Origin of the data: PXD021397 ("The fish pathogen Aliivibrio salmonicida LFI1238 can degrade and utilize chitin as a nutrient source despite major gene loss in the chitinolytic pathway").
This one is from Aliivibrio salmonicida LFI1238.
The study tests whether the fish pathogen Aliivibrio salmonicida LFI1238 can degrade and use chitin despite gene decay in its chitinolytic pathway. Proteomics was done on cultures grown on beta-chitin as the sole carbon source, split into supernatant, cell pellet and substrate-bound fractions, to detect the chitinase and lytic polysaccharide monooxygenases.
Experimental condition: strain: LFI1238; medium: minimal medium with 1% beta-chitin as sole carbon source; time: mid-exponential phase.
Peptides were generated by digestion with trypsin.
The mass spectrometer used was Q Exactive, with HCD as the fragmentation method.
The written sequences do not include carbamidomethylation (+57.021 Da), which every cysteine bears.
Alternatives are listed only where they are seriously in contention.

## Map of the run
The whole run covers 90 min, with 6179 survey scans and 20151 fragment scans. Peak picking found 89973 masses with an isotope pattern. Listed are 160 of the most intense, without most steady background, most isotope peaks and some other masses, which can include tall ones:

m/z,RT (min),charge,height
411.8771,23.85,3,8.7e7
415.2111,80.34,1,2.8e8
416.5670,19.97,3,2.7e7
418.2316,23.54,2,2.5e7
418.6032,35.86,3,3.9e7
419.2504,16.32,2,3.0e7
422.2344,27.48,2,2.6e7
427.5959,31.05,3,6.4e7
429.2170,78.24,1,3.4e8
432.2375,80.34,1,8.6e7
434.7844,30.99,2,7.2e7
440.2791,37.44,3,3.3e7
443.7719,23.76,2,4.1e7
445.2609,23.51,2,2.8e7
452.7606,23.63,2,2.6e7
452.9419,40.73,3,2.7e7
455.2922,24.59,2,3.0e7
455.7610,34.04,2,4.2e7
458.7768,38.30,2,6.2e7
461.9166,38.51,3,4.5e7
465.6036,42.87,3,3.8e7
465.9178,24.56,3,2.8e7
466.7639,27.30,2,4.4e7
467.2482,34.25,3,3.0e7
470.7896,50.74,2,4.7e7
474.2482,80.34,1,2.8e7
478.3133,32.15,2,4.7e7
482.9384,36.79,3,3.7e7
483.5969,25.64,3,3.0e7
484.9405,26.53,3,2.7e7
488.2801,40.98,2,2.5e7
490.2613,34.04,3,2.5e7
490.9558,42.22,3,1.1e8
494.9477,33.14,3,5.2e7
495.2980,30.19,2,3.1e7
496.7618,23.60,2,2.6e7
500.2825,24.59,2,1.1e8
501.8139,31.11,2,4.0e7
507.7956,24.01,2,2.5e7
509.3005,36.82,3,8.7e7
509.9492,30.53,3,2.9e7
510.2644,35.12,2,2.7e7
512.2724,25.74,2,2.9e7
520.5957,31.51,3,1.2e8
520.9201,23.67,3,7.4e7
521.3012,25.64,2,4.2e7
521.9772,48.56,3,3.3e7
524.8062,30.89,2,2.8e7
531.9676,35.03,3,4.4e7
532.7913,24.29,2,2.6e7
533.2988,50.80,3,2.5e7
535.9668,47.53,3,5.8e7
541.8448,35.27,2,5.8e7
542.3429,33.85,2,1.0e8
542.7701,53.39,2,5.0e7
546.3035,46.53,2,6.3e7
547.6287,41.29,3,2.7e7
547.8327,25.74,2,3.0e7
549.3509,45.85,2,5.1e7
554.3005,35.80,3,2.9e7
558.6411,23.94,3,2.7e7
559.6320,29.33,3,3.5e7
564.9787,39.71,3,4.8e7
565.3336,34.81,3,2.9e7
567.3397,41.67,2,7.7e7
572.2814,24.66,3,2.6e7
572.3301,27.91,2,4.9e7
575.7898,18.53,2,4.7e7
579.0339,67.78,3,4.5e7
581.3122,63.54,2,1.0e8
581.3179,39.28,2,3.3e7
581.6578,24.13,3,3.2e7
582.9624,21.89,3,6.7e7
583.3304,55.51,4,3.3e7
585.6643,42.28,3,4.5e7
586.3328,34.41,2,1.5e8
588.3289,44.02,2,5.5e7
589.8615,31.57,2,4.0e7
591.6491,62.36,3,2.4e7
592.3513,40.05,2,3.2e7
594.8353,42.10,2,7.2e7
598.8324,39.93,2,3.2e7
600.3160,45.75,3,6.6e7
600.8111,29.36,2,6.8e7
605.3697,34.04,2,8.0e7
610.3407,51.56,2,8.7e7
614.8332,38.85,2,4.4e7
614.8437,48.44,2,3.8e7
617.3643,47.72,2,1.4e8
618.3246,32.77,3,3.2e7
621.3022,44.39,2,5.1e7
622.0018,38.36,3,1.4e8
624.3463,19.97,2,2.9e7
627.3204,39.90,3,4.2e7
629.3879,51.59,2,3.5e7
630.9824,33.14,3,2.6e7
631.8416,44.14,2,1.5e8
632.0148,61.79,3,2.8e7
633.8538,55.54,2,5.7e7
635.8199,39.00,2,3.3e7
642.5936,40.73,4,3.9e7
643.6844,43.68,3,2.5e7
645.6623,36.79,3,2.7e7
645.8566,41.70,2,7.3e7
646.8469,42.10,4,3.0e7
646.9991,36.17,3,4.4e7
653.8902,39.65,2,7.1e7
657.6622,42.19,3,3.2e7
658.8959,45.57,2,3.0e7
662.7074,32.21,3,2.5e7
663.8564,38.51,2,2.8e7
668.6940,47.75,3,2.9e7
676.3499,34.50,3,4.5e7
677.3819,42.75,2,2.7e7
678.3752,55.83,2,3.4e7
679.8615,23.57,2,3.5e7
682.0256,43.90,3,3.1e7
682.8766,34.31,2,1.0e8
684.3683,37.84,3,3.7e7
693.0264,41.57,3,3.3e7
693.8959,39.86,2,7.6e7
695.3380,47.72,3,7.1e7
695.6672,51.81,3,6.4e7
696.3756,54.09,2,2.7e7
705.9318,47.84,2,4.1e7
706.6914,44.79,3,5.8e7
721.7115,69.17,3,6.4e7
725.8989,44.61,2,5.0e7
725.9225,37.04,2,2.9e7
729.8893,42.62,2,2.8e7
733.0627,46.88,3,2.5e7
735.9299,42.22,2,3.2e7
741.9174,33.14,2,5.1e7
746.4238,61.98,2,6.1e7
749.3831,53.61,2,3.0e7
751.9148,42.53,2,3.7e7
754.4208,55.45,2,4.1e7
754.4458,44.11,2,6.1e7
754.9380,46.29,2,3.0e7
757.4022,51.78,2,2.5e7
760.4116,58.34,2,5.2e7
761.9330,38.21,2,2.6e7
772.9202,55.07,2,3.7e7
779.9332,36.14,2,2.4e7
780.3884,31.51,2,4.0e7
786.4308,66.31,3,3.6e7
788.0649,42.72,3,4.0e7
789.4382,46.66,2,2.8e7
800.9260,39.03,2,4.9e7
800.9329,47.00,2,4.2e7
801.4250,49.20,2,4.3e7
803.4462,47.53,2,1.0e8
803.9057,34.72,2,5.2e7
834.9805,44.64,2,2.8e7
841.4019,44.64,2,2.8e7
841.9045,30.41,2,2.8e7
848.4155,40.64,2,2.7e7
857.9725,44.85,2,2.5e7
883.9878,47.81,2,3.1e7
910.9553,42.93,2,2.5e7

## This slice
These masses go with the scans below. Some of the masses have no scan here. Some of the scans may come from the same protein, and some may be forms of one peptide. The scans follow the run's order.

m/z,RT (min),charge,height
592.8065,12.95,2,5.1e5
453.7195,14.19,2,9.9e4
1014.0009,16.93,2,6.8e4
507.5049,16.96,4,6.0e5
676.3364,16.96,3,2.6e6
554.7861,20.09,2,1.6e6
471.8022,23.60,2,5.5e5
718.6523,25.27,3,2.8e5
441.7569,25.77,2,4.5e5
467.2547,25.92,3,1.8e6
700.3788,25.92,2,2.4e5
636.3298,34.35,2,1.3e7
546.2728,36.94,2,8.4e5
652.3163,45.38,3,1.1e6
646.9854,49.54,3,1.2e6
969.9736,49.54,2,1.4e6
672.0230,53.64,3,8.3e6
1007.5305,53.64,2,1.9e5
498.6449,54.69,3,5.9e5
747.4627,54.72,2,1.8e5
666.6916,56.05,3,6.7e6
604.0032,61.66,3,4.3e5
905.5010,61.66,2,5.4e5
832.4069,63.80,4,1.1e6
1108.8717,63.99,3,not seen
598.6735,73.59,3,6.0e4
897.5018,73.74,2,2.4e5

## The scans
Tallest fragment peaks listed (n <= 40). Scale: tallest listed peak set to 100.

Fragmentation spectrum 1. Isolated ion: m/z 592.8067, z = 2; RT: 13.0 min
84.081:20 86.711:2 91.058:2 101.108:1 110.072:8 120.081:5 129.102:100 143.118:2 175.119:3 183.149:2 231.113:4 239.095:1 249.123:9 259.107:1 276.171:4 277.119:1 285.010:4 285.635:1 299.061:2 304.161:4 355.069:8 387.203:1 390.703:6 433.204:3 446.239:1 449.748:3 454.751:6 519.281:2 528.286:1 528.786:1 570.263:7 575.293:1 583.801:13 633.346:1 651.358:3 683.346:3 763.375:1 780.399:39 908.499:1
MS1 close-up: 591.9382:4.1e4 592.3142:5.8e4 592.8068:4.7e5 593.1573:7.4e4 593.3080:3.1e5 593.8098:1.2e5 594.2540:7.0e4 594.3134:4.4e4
Matched peaks:
304.161  y2+
433.204  y3+
570.263  y4+
285.635  y4++
683.346  y5+
780.399  y6+
390.703  y6++
908.499  y7+
454.751  y7++
528.286  y8++
277.119  b2+
519.281  b8++
763.375  y6-NH3+
446.239  y7-NH3++
259.107  b2-H2O+
387.203  b3-H2O+
249.123  a2+
583.801  prec-H2O++
276.171  internal FK
633.346  internal PLHER
84.081  imm. K-NH3
101.108  imm. K
110.072  imm. H
120.081  imm. F
528.786  y8++ isotope
Best match: EFKPLHERE
Estimated probability: 99%
Source protein: Citrate synthase (gltA, B6EHU9)

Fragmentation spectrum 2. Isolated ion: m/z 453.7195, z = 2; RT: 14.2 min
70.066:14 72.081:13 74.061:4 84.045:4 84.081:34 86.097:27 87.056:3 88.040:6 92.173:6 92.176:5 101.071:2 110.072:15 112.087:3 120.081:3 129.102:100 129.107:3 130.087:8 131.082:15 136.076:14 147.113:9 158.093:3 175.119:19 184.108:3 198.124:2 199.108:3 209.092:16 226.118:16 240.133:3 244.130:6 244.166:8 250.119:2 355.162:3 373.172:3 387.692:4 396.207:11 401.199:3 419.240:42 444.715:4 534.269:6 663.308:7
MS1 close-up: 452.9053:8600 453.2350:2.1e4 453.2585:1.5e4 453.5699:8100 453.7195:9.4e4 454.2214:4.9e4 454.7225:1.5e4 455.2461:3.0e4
Matched peaks:
175.119  y1+
419.240  y3+
534.269  y4+
663.308  y5+
396.207  y6++
244.130  b2+
373.172  b3+
158.093  y1-NH3+
387.692  y6-NH3++
226.118  b2-H2O+
355.162  b3-H2O+
88.040  a1+
444.715  prec-H2O++
70.066  imm. P
84.045  imm. E-H2O
84.081  imm. K-NH3
112.087  imm. R-NH3
120.081  imm. F
Best match: DKEDPFR
Estimated probability: 99%
Source protein: Citrate synthase (gltA, B6EHU9)

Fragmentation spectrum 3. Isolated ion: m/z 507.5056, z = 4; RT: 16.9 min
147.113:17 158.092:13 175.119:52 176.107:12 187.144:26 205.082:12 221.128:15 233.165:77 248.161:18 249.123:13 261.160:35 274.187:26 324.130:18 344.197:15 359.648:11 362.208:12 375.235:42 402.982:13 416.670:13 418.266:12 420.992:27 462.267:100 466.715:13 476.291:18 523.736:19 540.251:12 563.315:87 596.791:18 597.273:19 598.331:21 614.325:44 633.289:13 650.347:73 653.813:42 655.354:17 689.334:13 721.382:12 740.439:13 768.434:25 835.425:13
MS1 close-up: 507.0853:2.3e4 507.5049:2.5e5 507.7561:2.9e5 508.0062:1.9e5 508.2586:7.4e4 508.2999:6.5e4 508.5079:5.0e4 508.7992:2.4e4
Matched peaks:
175.119  y1+
274.187  y2+
375.235  y3+
462.267  y4+
563.315  y5+
650.347  y6+
721.382  y7+
835.425  y8+
261.160  b2+
362.208  b3+
596.791  b10++
653.813  b11++
689.334  b12++
158.092  y1-NH3+
344.197  b3-H2O+
233.165  a2+
221.128  internal FT-CO
249.123  internal FT
324.130  internal HAD
Best match: IFTLHADHEQNASTSTVR
Estimated probability: 99%
Source protein: Citrate synthase (gltA, B6EHU9)

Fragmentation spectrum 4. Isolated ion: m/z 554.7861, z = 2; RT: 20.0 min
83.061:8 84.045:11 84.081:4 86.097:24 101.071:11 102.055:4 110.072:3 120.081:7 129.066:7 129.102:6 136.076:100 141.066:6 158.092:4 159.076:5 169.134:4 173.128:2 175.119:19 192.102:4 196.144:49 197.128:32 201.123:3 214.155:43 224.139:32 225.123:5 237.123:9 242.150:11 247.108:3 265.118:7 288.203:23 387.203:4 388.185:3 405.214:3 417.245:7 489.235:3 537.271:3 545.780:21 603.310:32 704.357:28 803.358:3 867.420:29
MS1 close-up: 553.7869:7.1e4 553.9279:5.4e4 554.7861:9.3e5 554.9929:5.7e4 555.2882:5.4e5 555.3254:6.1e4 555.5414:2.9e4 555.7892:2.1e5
Matched peaks:
175.119  y1+
288.203  y2+
417.245  y3+
603.310  y5+
704.357  y6+
867.420  y7+
242.150  b2+
405.214  b3+
158.092  y1-NH3+
224.139  b2-H2O+
225.123  b2-NH3+
387.203  b3-H2O+
388.185  b3-NH3+
489.235  b4-NH3+
803.358  b7-H2O+
101.071  a1+
214.155  a2+
545.780  prec-H2O++
141.066  internal TG-H2O
159.076  internal TG
237.123  internal YT-CO
247.108  internal YT-H2O
265.118  internal YT
84.045  imm. E-H2O
86.097  imm. L/I
102.055  imm. E
136.076  imm. Y
Best match: QLYTGEELR
Estimated probability: 99%
Source protein: Citrate synthase (gltA, B6EHU9)

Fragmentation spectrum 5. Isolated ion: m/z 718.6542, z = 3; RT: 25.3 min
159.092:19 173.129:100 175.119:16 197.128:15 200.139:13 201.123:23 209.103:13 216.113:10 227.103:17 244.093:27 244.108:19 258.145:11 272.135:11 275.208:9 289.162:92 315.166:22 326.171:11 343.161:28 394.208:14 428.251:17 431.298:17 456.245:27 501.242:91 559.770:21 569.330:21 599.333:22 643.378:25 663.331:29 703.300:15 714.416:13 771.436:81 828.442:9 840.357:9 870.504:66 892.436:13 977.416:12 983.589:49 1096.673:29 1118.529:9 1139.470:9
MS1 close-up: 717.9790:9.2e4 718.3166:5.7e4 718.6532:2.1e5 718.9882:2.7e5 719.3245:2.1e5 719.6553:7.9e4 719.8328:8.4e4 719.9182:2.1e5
Matched peaks:
175.119  y1+
289.162  y2+
501.242  y4+
703.300  y6+
840.357  y7+
977.416  y16++
201.123  b2+
258.145  b3+
272.135  y2-NH3+
1139.470  y10-CH4SO+
173.129  a2+
159.092  imm. W
Best match: TVGWIAHWSEM(+15.99)HSDPDNR
Estimated probability: 90%
Source protein: Citrate synthase (gltA, B6EHU9)

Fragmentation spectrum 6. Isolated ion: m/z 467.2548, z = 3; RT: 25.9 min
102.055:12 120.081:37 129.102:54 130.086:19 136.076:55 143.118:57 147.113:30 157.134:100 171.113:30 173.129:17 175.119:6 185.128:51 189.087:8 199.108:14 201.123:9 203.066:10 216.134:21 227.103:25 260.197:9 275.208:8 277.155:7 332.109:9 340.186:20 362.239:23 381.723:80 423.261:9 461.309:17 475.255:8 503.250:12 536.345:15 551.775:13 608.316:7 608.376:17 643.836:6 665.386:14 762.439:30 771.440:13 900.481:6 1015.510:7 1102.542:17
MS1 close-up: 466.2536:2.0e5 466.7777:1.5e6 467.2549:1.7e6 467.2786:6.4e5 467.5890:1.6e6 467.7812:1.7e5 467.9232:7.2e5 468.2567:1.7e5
Matched peaks:
147.113  y1+
275.208  y2+
362.239  y3+
461.309  y4+
608.376  y5+
771.440  y6+
900.481  y7+
1015.510  y8+
1102.542  y9+
551.775  y9++
608.316  y10++
643.836  y11++
185.128  b2+
129.102  y1-H2O+
130.086  y1-NH3+
157.134  a2+
173.129  internal LS-CO
201.123  internal LS
203.066  internal SD
216.134  internal SK
332.109  internal SDE
102.055  imm. E
120.081  imm. F
136.076  imm. Y
Best match: IALSDEYFVSKK
Estimated probability: 99%
Source protein: Citrate synthase (gltA, B6EHU9)
Further peaks fit a co-eluting peptide: VAPELYLK (2+, m/z 466.78): b2+ 171.113, y2+ 260.197, y3+ 423.261, y4+ 536.345, y5+ 665.386, y6+ 762.439

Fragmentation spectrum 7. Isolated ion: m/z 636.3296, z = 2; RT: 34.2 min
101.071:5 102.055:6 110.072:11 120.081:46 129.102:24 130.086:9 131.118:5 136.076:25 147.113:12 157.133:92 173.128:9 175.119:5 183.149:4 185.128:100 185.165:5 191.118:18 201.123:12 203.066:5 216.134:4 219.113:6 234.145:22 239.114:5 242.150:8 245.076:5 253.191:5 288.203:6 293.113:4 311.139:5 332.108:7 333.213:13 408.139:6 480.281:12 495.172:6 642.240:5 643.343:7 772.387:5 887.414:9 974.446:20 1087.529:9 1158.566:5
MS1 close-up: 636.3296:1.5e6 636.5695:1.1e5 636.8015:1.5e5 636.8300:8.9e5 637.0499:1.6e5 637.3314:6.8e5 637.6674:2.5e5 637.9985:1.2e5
Relative to scan 6, this peptide measures about 128.10 Da lighter. The peaks in common include that scan's b2+ and y1+. Moved by the same mass: scan 6's y3+ to 234.145 (y2+ here), y4+ to 333.213 (y3+ here), y5+ to 480.281 (y4+ here), y6+ to 643.343 (y5+ here), y7+ to 772.387 (y6+ here).
Matched peaks:
147.113  y1+
234.145  y2+
333.213  y3+
480.281  y4+
643.343  y5+
772.387  y6+
887.414  y7+
974.446  y8+
1087.529  y9+
1158.566  y10+
185.128  b2+
129.102  y1-H2O+
130.086  y1-NH3+
216.134  y2-H2O+
157.133  a2+
173.128  internal LS-CO
201.123  internal LS
203.066  internal SD
245.076  internal DE
293.113  internal EY
311.139  internal YF
332.108  internal SDE
408.139  internal DEY
495.172  internal SDEY
102.055  imm. E
120.081  imm. F
136.076  imm. Y
Best match: IALSDEYFVSK
Estimated probability: 99%
Source protein: Citrate synthase (gltA, B6EHU9)

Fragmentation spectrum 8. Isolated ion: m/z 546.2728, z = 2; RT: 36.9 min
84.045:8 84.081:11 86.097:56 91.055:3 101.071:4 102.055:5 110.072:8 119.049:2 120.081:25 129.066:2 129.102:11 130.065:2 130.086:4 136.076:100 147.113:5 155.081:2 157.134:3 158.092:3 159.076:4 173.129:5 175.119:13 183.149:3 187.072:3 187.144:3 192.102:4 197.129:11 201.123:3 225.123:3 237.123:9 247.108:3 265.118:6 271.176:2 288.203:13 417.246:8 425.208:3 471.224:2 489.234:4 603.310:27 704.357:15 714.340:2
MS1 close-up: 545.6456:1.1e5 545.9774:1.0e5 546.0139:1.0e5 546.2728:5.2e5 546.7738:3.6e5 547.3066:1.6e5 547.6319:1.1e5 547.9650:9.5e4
Against scan 4, the neutral mass is about 17.03 Da lighter. The peaks in common include that scan's y1+, y2+, y3+, y5+ and y6+. Shifted by that mass: scan 4's b2+ to 225.123.
Matched peaks:
175.119  y1+
288.203  y2+
417.246  y3+
603.310  y5+
704.357  y6+
225.123  b2+
489.234  b4+
158.092  y1-NH3+
271.176  y2-NH3+
425.208  y7-H2O++
471.224  b4-H2O+
84.045  a1+
197.129  a2+
159.076  internal TG
187.072  internal GE
237.123  internal YT-CO
247.108  internal YT-H2O
265.118  internal YT
86.097  imm. L/I
101.071  imm. Q
102.055  imm. E
136.076  imm. Y
Best match: (-17.03)-QLYTGEELR
Estimated probability: 99%
Source protein: Citrate synthase (gltA, B6EHU9)

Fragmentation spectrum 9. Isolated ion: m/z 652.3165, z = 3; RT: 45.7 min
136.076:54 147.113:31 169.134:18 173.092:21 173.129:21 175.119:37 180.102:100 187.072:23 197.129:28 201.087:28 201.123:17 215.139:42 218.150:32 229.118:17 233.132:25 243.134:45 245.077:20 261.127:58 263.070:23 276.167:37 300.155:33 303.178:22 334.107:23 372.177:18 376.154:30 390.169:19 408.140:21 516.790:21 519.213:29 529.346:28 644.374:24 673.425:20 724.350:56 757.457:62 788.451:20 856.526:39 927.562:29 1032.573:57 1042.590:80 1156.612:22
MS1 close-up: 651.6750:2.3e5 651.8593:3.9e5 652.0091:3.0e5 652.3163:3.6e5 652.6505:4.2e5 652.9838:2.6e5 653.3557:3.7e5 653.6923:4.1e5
Matched peaks:
147.113  y1+
218.150  y2+
724.350  y6+
261.127  b2+
390.169  b3+
519.213  b4+
201.123  y2-NH3+
197.129  b2-CH4SO+
233.132  a2+
300.155  internal EIG
372.177  internal LEE
408.140  internal DEY
136.076  imm. Y
Best match: M(+15.99)LEEIGSLDNIDEYVAK
Estimated probability: 90%
Source protein: Citrate synthase (gltA, B6EHU9)

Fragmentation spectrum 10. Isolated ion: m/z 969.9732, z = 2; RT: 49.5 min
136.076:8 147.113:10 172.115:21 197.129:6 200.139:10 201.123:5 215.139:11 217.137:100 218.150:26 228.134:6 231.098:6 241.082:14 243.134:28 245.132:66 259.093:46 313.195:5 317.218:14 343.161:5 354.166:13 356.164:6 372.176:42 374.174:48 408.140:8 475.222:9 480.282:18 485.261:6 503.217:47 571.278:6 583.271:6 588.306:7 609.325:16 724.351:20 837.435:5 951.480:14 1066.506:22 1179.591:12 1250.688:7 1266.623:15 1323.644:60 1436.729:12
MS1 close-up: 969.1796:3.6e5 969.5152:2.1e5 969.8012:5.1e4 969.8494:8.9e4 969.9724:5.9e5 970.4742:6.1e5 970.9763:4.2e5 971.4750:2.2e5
Compared with scan 9, this peptide measures about 16.00 Da lighter. Recurring here: scan 9's y1+, y2+ and y6+. Shifted by that mass: that scan's b2+ to 245.132, b3+ to 374.174, b4+ to 503.217.
Matched peaks:
147.113  y1+
218.150  y2+
317.218  y3+
480.282  y4+
609.325  y5+
724.351  y6+
837.435  y7+
951.480  y8+
1066.506  y9+
1179.591  y10+
1266.623  y11+
1323.644  y12+
1436.729  y13+
245.132  b2+
374.174  b3+
503.217  b4+
200.139  y2-H2O+
201.123  y2-NH3+
356.164  b3-H2O+
217.137  a2+
475.222  a4+
215.139  internal LE-CO
228.134  internal NI
231.098  internal EE-CO
241.082  internal EE-H2O
243.134  internal LE
259.093  internal EE
343.161  internal LDN
354.166  internal LEE-H2O
372.176  internal LEE
408.140  internal DEY
485.261  internal LEEI
136.076  imm. Y
Best match: MLEEIGSLDNIDEYVAK
Estimated probability: 99%
Source protein: Citrate synthase (gltA, B6EHU9)

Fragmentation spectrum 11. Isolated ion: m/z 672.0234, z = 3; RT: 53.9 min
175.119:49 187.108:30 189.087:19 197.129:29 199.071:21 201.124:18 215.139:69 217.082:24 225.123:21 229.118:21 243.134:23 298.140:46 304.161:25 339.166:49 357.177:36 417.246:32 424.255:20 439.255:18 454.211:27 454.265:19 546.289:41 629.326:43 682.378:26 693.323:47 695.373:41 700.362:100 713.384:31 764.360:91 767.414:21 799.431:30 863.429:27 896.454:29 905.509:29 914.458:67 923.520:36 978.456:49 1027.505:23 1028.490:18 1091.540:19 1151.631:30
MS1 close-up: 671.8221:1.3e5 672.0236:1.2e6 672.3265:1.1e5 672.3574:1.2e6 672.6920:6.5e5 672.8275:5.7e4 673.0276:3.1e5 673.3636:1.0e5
Matched peaks:
175.119  y1+
304.161  y2+
417.246  y3+
546.289  y4+
693.323  y5+
764.360  y6+
863.429  y7+
978.456  y8+
1091.540  y9+
243.134  b2+
357.177  b3+
713.384  b6+
923.520  b8+
1151.631  b10+
629.326  y5-CH4SO+
700.362  y6-CH4SO+
799.431  y7-CH4SO+
914.458  y8-CH4SO+
225.123  b2-H2O+
339.166  b3-H2O+
695.373  b6-H2O+
905.509  b8-H2O+
215.139  a2+
201.124  internal LD-CO
229.118  internal LD
439.255  internal DPLL
454.265  internal IKDP
Best match: ELNIKDPLLDVAM(+15.99)ELER
Estimated probability: 99%
Source protein: Citrate synthase (gltA, B6EHU9)

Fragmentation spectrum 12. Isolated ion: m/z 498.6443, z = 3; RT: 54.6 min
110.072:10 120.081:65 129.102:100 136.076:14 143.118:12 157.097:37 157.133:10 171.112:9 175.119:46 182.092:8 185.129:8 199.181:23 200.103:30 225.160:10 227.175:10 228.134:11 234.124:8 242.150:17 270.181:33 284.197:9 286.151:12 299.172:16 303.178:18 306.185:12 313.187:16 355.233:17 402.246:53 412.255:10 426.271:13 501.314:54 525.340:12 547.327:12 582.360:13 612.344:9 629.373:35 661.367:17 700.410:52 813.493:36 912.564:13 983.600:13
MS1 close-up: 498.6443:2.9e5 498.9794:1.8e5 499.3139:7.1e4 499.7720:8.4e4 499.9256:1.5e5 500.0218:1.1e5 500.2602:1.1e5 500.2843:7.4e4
Matched peaks:
175.119  y1+
303.178  y2+
402.246  y3+
501.314  y4+
629.373  y5+
700.410  y6+
813.493  y7+
912.564  y8+
983.600  y9+
157.097  b2+
270.181  b3+
582.360  b6+
286.151  y2-NH3+
612.344  y5-NH3+
129.102  a2+
143.118  internal AV-CO
157.133  internal IA-CO
171.112  internal AV
185.129  internal IA
199.181  internal LI-CO
200.103  internal QA
227.175  internal LI
228.134  internal QV
242.150  internal IQ
284.197  internal AVI
299.172  internal QAV
313.187  internal IQA
355.233  internal LIQ
412.255  internal IQAV
426.271  internal LIQA
Best match: GVLIQAVIAQVVQR
Estimated probability: 99%
Source protein: Glutaredoxin (VSAL_II0884, B6ESE9)

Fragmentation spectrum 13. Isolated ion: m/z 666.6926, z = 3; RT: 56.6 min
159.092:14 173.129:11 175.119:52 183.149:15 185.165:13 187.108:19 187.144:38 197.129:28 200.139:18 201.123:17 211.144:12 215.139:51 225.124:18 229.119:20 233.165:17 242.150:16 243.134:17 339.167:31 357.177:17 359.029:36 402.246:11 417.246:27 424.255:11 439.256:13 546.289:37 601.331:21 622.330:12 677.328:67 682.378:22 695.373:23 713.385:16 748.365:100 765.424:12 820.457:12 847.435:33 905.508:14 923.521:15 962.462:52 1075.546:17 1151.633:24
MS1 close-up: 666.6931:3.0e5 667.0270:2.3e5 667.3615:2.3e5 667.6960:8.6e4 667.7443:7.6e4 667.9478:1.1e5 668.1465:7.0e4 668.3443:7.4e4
Against scan 11, this peptide measures about 15.99 Da lighter. Recurring here: scan 11's b2+, b3+, b6+, b8+, b10+, y1+, y3+ and y4+. Moved by the same mass: that scan's y5+ to 677.328, y6+ to 748.365, y7+ to 847.435, y8+ to 962.462, y9+ to 1075.546.
Matched peaks:
175.119  y1+
417.246  y3+
546.289  y4+
677.328  y5+
339.167  y5++
748.365  y6+
847.435  y7+
962.462  y8+
1075.546  y9+
243.134  b2+
357.177  b3+
713.385  b6+
923.521  b8+
1151.633  b10+
225.124  b2-H2O+
695.373  b6-H2O+
905.508  b8-H2O+
215.139  a2+
183.149  internal PL-CO
201.123  internal LD-CO
211.144  internal PL
229.119  internal LD
439.256  internal DPLL
Best match: ELNIKDPLLDVAMELER
Estimated probability: 99%
Source protein: Citrate synthase (gltA, B6EHU9)

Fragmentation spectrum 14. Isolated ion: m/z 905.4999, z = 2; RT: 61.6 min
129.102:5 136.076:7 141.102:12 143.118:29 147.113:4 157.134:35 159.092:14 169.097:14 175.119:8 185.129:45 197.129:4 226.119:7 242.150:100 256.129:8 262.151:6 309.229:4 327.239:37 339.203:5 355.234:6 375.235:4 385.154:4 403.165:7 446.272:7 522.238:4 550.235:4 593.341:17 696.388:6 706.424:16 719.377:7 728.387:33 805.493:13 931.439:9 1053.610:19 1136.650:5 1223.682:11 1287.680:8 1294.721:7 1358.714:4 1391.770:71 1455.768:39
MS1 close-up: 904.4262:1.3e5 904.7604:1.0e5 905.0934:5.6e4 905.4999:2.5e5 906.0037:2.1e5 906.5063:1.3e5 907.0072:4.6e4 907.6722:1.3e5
Matched peaks:
175.119  y1+
262.151  y2+
375.235  y3+
446.272  y4+
593.341  y5+
706.424  y6+
805.493  y7+
1053.610  y9+
1287.680  y11+
1358.714  y12+
1455.768  y13+
728.387  y13++
185.129  b2+
242.150  b3+
355.234  b4+
1136.650  y10-CH4SO+
1223.682  y11-CH4SO+
1294.721  y12-CH4SO+
1391.770  y13-CH4SO+
696.388  y13-CH4SO++
719.377  y13-H2O++
157.134  a2+
327.239  a4+
141.102  internal PA-CO
169.097  internal PA
256.129  internal PAS
339.203  internal GIPA
403.165  internal PASM(+15.99)
550.235  internal PASM(+15.99)F
Best match: AIGIPASM(+15.99)FTVIFALSR
Estimated probability: 99%
Source protein: Citrate synthase (gltA, B6EHU9)

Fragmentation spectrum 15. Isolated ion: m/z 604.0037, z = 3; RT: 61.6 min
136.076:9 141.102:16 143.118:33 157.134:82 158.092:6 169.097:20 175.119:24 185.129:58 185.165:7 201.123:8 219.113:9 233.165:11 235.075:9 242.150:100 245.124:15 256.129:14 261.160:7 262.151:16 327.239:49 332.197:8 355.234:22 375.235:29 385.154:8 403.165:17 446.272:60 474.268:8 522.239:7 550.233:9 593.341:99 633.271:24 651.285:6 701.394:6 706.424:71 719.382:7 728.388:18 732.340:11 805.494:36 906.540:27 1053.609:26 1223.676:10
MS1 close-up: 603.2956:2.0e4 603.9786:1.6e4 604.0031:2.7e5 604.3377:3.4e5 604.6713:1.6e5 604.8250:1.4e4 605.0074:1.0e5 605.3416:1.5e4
The same neutral mass as scan 14, in a different charge state and at about the same time. Shared peaks include scan 14's y2+, y3+, y4+, y5+, y6+, y7+, y9+ and y13++.
Matched peaks:
175.119  y1+
262.151  y2+
375.235  y3+
446.272  y4+
593.341  y5+
706.424  y6+
805.494  y7+
906.540  y8+
1053.609  y9+
728.388  y13++
185.129  b2+
242.150  b3+
355.234  b4+
158.092  y1-NH3+
245.124  y2-NH3+
1223.676  y11-CH4SO+
719.382  y13-H2O++
157.134  a2+
327.239  a4+
141.102  internal PA-CO
169.097  internal PA
201.123  internal TV
219.113  internal FA
233.165  internal IF-CO
235.075  internal SM(+15.99)
256.129  internal PAS
261.160  internal IF
332.197  internal IFA
403.165  internal PASM(+15.99)
550.233  internal PASM(+15.99)F
651.285  internal PASM(+15.99)FT
Best match: AIGIPASM(+15.99)FTVIFALSR
Estimated probability: 99%
Source protein: Citrate synthase (gltA, B6EHU9)

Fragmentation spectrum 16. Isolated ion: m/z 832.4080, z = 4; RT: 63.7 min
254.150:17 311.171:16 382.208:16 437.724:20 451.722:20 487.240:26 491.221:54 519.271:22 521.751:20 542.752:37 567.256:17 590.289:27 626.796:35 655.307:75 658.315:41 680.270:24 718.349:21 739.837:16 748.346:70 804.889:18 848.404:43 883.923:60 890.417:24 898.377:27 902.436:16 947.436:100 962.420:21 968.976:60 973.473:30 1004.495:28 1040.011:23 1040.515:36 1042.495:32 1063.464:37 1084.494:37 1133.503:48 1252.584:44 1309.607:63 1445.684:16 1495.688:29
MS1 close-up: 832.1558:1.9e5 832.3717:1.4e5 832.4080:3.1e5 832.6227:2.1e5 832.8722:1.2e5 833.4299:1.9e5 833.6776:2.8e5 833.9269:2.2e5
Matched peaks:
519.271  y4+
890.417  y8+
947.436  y9+
1084.494  y10+
542.752  y10++
1252.584  y12+
626.796  y12++
1309.607  y13+
655.307  y13++
1495.688  y14+
748.346  y14++
804.889  y15++
848.404  y16++
883.923  y17++
968.976  y19++
1004.495  y20++
1040.011  y21++
658.315  b8+
902.436  b10+
973.473  b11+
1133.503  b12+
1445.684  b16+
739.837  y14-NH3++
311.171  b4-H2O+
1040.515  y21++ isotope
Best match: LAGSSGANPFACIAAGIASLWGPAHGGANEACLR at M+2
Estimated probability: 99%
Source protein: Citrate synthase (gltA, B6EHU9)

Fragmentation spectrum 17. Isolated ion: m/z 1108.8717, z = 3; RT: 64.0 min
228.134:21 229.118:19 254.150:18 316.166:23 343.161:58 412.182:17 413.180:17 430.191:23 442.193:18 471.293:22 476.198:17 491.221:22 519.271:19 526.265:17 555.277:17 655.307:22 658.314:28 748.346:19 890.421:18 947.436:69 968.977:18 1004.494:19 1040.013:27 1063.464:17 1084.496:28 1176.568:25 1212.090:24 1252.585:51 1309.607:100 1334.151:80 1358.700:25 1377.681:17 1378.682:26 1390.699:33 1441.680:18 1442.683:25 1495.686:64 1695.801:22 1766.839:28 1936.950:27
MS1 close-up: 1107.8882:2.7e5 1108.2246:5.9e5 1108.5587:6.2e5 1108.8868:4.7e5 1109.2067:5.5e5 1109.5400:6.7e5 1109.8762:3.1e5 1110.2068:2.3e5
Matched peaks:
519.271  y4+
890.421  y8+
947.436  y9+
1084.496  y10+
1252.585  y12+
1309.607  y13+
655.307  y13++
1495.686  y14+
748.346  y14++
1695.801  y16+
1766.839  y17+
1936.950  y19+
968.977  y19++
1004.494  y20++
1040.013  y21++
1176.568  y23++
1212.090  y24++
1334.151  y26++
658.314  b8+
526.265  b7-H2O+
316.166  internal PFA
476.198  internal PFAC
Best match: LAGSSGANPFACIAAGIASLWGPAHGGANEACLR
Estimated probability: 90%
Source protein: Citrate synthase (gltA, B6EHU9)

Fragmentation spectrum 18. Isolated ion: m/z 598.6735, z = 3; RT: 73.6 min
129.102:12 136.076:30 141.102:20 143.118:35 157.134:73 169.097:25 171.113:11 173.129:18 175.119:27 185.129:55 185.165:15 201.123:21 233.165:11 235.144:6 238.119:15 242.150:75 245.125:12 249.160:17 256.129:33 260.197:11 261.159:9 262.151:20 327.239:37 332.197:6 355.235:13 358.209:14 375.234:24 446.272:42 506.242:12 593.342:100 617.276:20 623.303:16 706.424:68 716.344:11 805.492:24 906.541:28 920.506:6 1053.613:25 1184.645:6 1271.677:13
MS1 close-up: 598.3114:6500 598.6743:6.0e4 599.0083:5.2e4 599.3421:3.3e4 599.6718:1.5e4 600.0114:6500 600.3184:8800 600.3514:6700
Against scan 14, this peptide measures about 15.99 Da lighter. Shared peaks include scan 14's y1+, y2+, y3+, y4+, y5+, y6+, y7+ and y9+. Moved by the same mass: that scan's y11+ to 1271.677.
Matched peaks:
175.119  y1+
262.151  y2+
375.234  y3+
446.272  y4+
593.342  y5+
706.424  y6+
805.492  y7+
906.541  y8+
1053.613  y9+
1184.645  y10+
1271.677  y11+
185.129  b2+
242.150  b3+
355.235  b4+
245.125  y2-NH3+
358.209  y3-NH3+
157.134  a2+
327.239  a4+
141.102  internal PA-CO
143.118  internal IG-CO
169.097  internal PA
171.113  internal IG
173.129  internal TV-CO
201.123  internal TV
233.165  internal IF-CO
238.119  internal PAS-H2O
256.129  internal PAS
261.159  internal IF
332.197  internal IFA
Best match: AIGIPASMFTVIFALSR
Estimated probability: 99%
Source protein: Citrate synthase (gltA, B6EHU9)

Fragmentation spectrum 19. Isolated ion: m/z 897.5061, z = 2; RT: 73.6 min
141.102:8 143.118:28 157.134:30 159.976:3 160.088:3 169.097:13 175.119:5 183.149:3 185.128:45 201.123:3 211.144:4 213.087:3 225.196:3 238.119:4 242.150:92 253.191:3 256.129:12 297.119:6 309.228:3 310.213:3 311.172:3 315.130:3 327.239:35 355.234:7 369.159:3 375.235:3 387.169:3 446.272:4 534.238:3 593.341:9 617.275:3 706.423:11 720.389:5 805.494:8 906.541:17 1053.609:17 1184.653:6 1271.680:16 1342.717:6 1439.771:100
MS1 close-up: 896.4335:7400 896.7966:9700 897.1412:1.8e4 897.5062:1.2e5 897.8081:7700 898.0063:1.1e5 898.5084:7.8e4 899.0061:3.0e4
The same neutral mass as scan 18, at another charge and at about the same time. Shared peaks include scan 18's y4+, y5+, y6+, y7+, y8+, y9+, y10+ and y11+.
Matched peaks:
175.119  y1+
375.235  y3+
446.272  y4+
593.341  y5+
706.423  y6+
805.494  y7+
906.541  y8+
1053.609  y9+
1184.653  y10+
1271.680  y11+
1342.717  y12+
1439.771  y13+
720.389  y13++
185.128  b2+
242.150  b3+
355.234  b4+
157.134  a2+
327.239  a4+
141.102  internal PA-CO
169.097  internal PA
183.149  internal IP-CO
201.123  internal TV
211.144  internal IP
238.119  internal PAS-H2O
256.129  internal PAS
387.169  internal PASM
534.238  internal PASMF
Best match: AIGIPASMFTVIFALSR
Estimated probability: 99%
Source protein: Citrate synthase (gltA, B6EHU9)

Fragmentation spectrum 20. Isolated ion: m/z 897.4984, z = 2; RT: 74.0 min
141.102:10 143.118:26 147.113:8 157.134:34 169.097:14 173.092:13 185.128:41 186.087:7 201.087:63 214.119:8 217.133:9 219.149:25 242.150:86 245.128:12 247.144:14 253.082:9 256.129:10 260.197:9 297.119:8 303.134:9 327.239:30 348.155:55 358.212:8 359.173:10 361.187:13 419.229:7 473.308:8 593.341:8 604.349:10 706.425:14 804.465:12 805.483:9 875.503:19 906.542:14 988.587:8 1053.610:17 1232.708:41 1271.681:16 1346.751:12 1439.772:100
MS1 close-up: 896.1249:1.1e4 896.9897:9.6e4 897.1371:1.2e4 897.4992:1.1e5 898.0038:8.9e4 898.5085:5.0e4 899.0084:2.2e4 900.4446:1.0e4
Same precursor as scan 19 and at about the same time. Shared peaks include scan 19's b2+, b3+, y5+, y6+, y8+, y9+, y11+ and y13+.
Matched peaks:
593.341  y5+
706.425  y6+
906.542  y8+
1053.610  y9+
1271.681  y11+
1439.772  y13+
185.128  b2+
242.150  b3+
358.212  y3-NH3+
157.134  a2+
141.102  internal PA-CO
169.097  internal PA
256.129  internal PAS
419.229  internal FALS
Best match: AIGIPASMFTVIFALSR
Estimated probability: 90%
Next best: AEFVNPFLASLMNVLK at M+1 [5%]
Source protein: Citrate synthase (gltA, B6EHU9)

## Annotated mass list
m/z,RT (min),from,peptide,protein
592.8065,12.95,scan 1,EFKPLHERE,gltA
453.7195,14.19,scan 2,DKEDPFR,gltA
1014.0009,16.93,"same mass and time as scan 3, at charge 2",IFTLHADHEQNASTSTVR,gltA
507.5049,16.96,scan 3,IFTLHADHEQNASTSTVR,gltA
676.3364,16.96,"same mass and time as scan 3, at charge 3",IFTLHADHEQNASTSTVR,gltA
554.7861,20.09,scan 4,QLYTGEELR,gltA
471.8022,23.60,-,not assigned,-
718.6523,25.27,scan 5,TVGWIAHWSEM(+15.99)HSDPDNR,gltA
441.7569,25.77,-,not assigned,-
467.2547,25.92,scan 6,IALSDEYFVSKK,gltA
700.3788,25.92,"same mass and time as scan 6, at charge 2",IALSDEYFVSKK,gltA
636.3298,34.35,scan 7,IALSDEYFVSK,gltA
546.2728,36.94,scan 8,(-17.03)-QLYTGEELR,gltA
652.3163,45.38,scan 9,M(+15.99)LEEIGSLDNIDEYVAK,gltA
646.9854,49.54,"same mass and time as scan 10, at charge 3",MLEEIGSLDNIDEYVAK,gltA
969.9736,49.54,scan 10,MLEEIGSLDNIDEYVAK,gltA
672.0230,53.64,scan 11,ELNIKDPLLDVAM(+15.99)ELER,gltA
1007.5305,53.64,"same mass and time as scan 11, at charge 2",ELNIKDPLLDVAM(+15.99)ELER,gltA
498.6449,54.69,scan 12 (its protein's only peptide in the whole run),GVLIQAVIAQVVQR,Glutaredoxin (B6ESE9) (rests on one peptide)
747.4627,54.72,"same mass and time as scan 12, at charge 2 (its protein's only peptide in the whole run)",GVLIQAVIAQVVQR,Glutaredoxin (B6ESE9) (rests on one peptide)
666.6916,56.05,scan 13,ELNIKDPLLDVAMELER,gltA
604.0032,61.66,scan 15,AIGIPASM(+15.99)FTVIFALSR,gltA
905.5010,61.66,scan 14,AIGIPASM(+15.99)FTVIFALSR,gltA
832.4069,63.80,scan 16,LAGSSGANPFACIAAGIASLWGPAHGGANEACLR at M+2,gltA
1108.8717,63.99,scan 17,LAGSSGANPFACIAAGIASLWGPAHGGANEACLR,gltA
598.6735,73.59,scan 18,AIGIPASMFTVIFALSR,gltA
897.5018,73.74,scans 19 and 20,AIGIPASMFTVIFALSR,gltA

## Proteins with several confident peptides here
- Scans 1, 2, 3, 4, 5, 6, 7, 8, 9, 10, 11, 13, 14, 15, 16, 17, 18, 19 and 20: 11 peptides of Citrate synthase (gltA, B6EHU9). These scans cover residues 223-291, 294-300, 329-357, 372-406 and 412-429 of its 429 residues.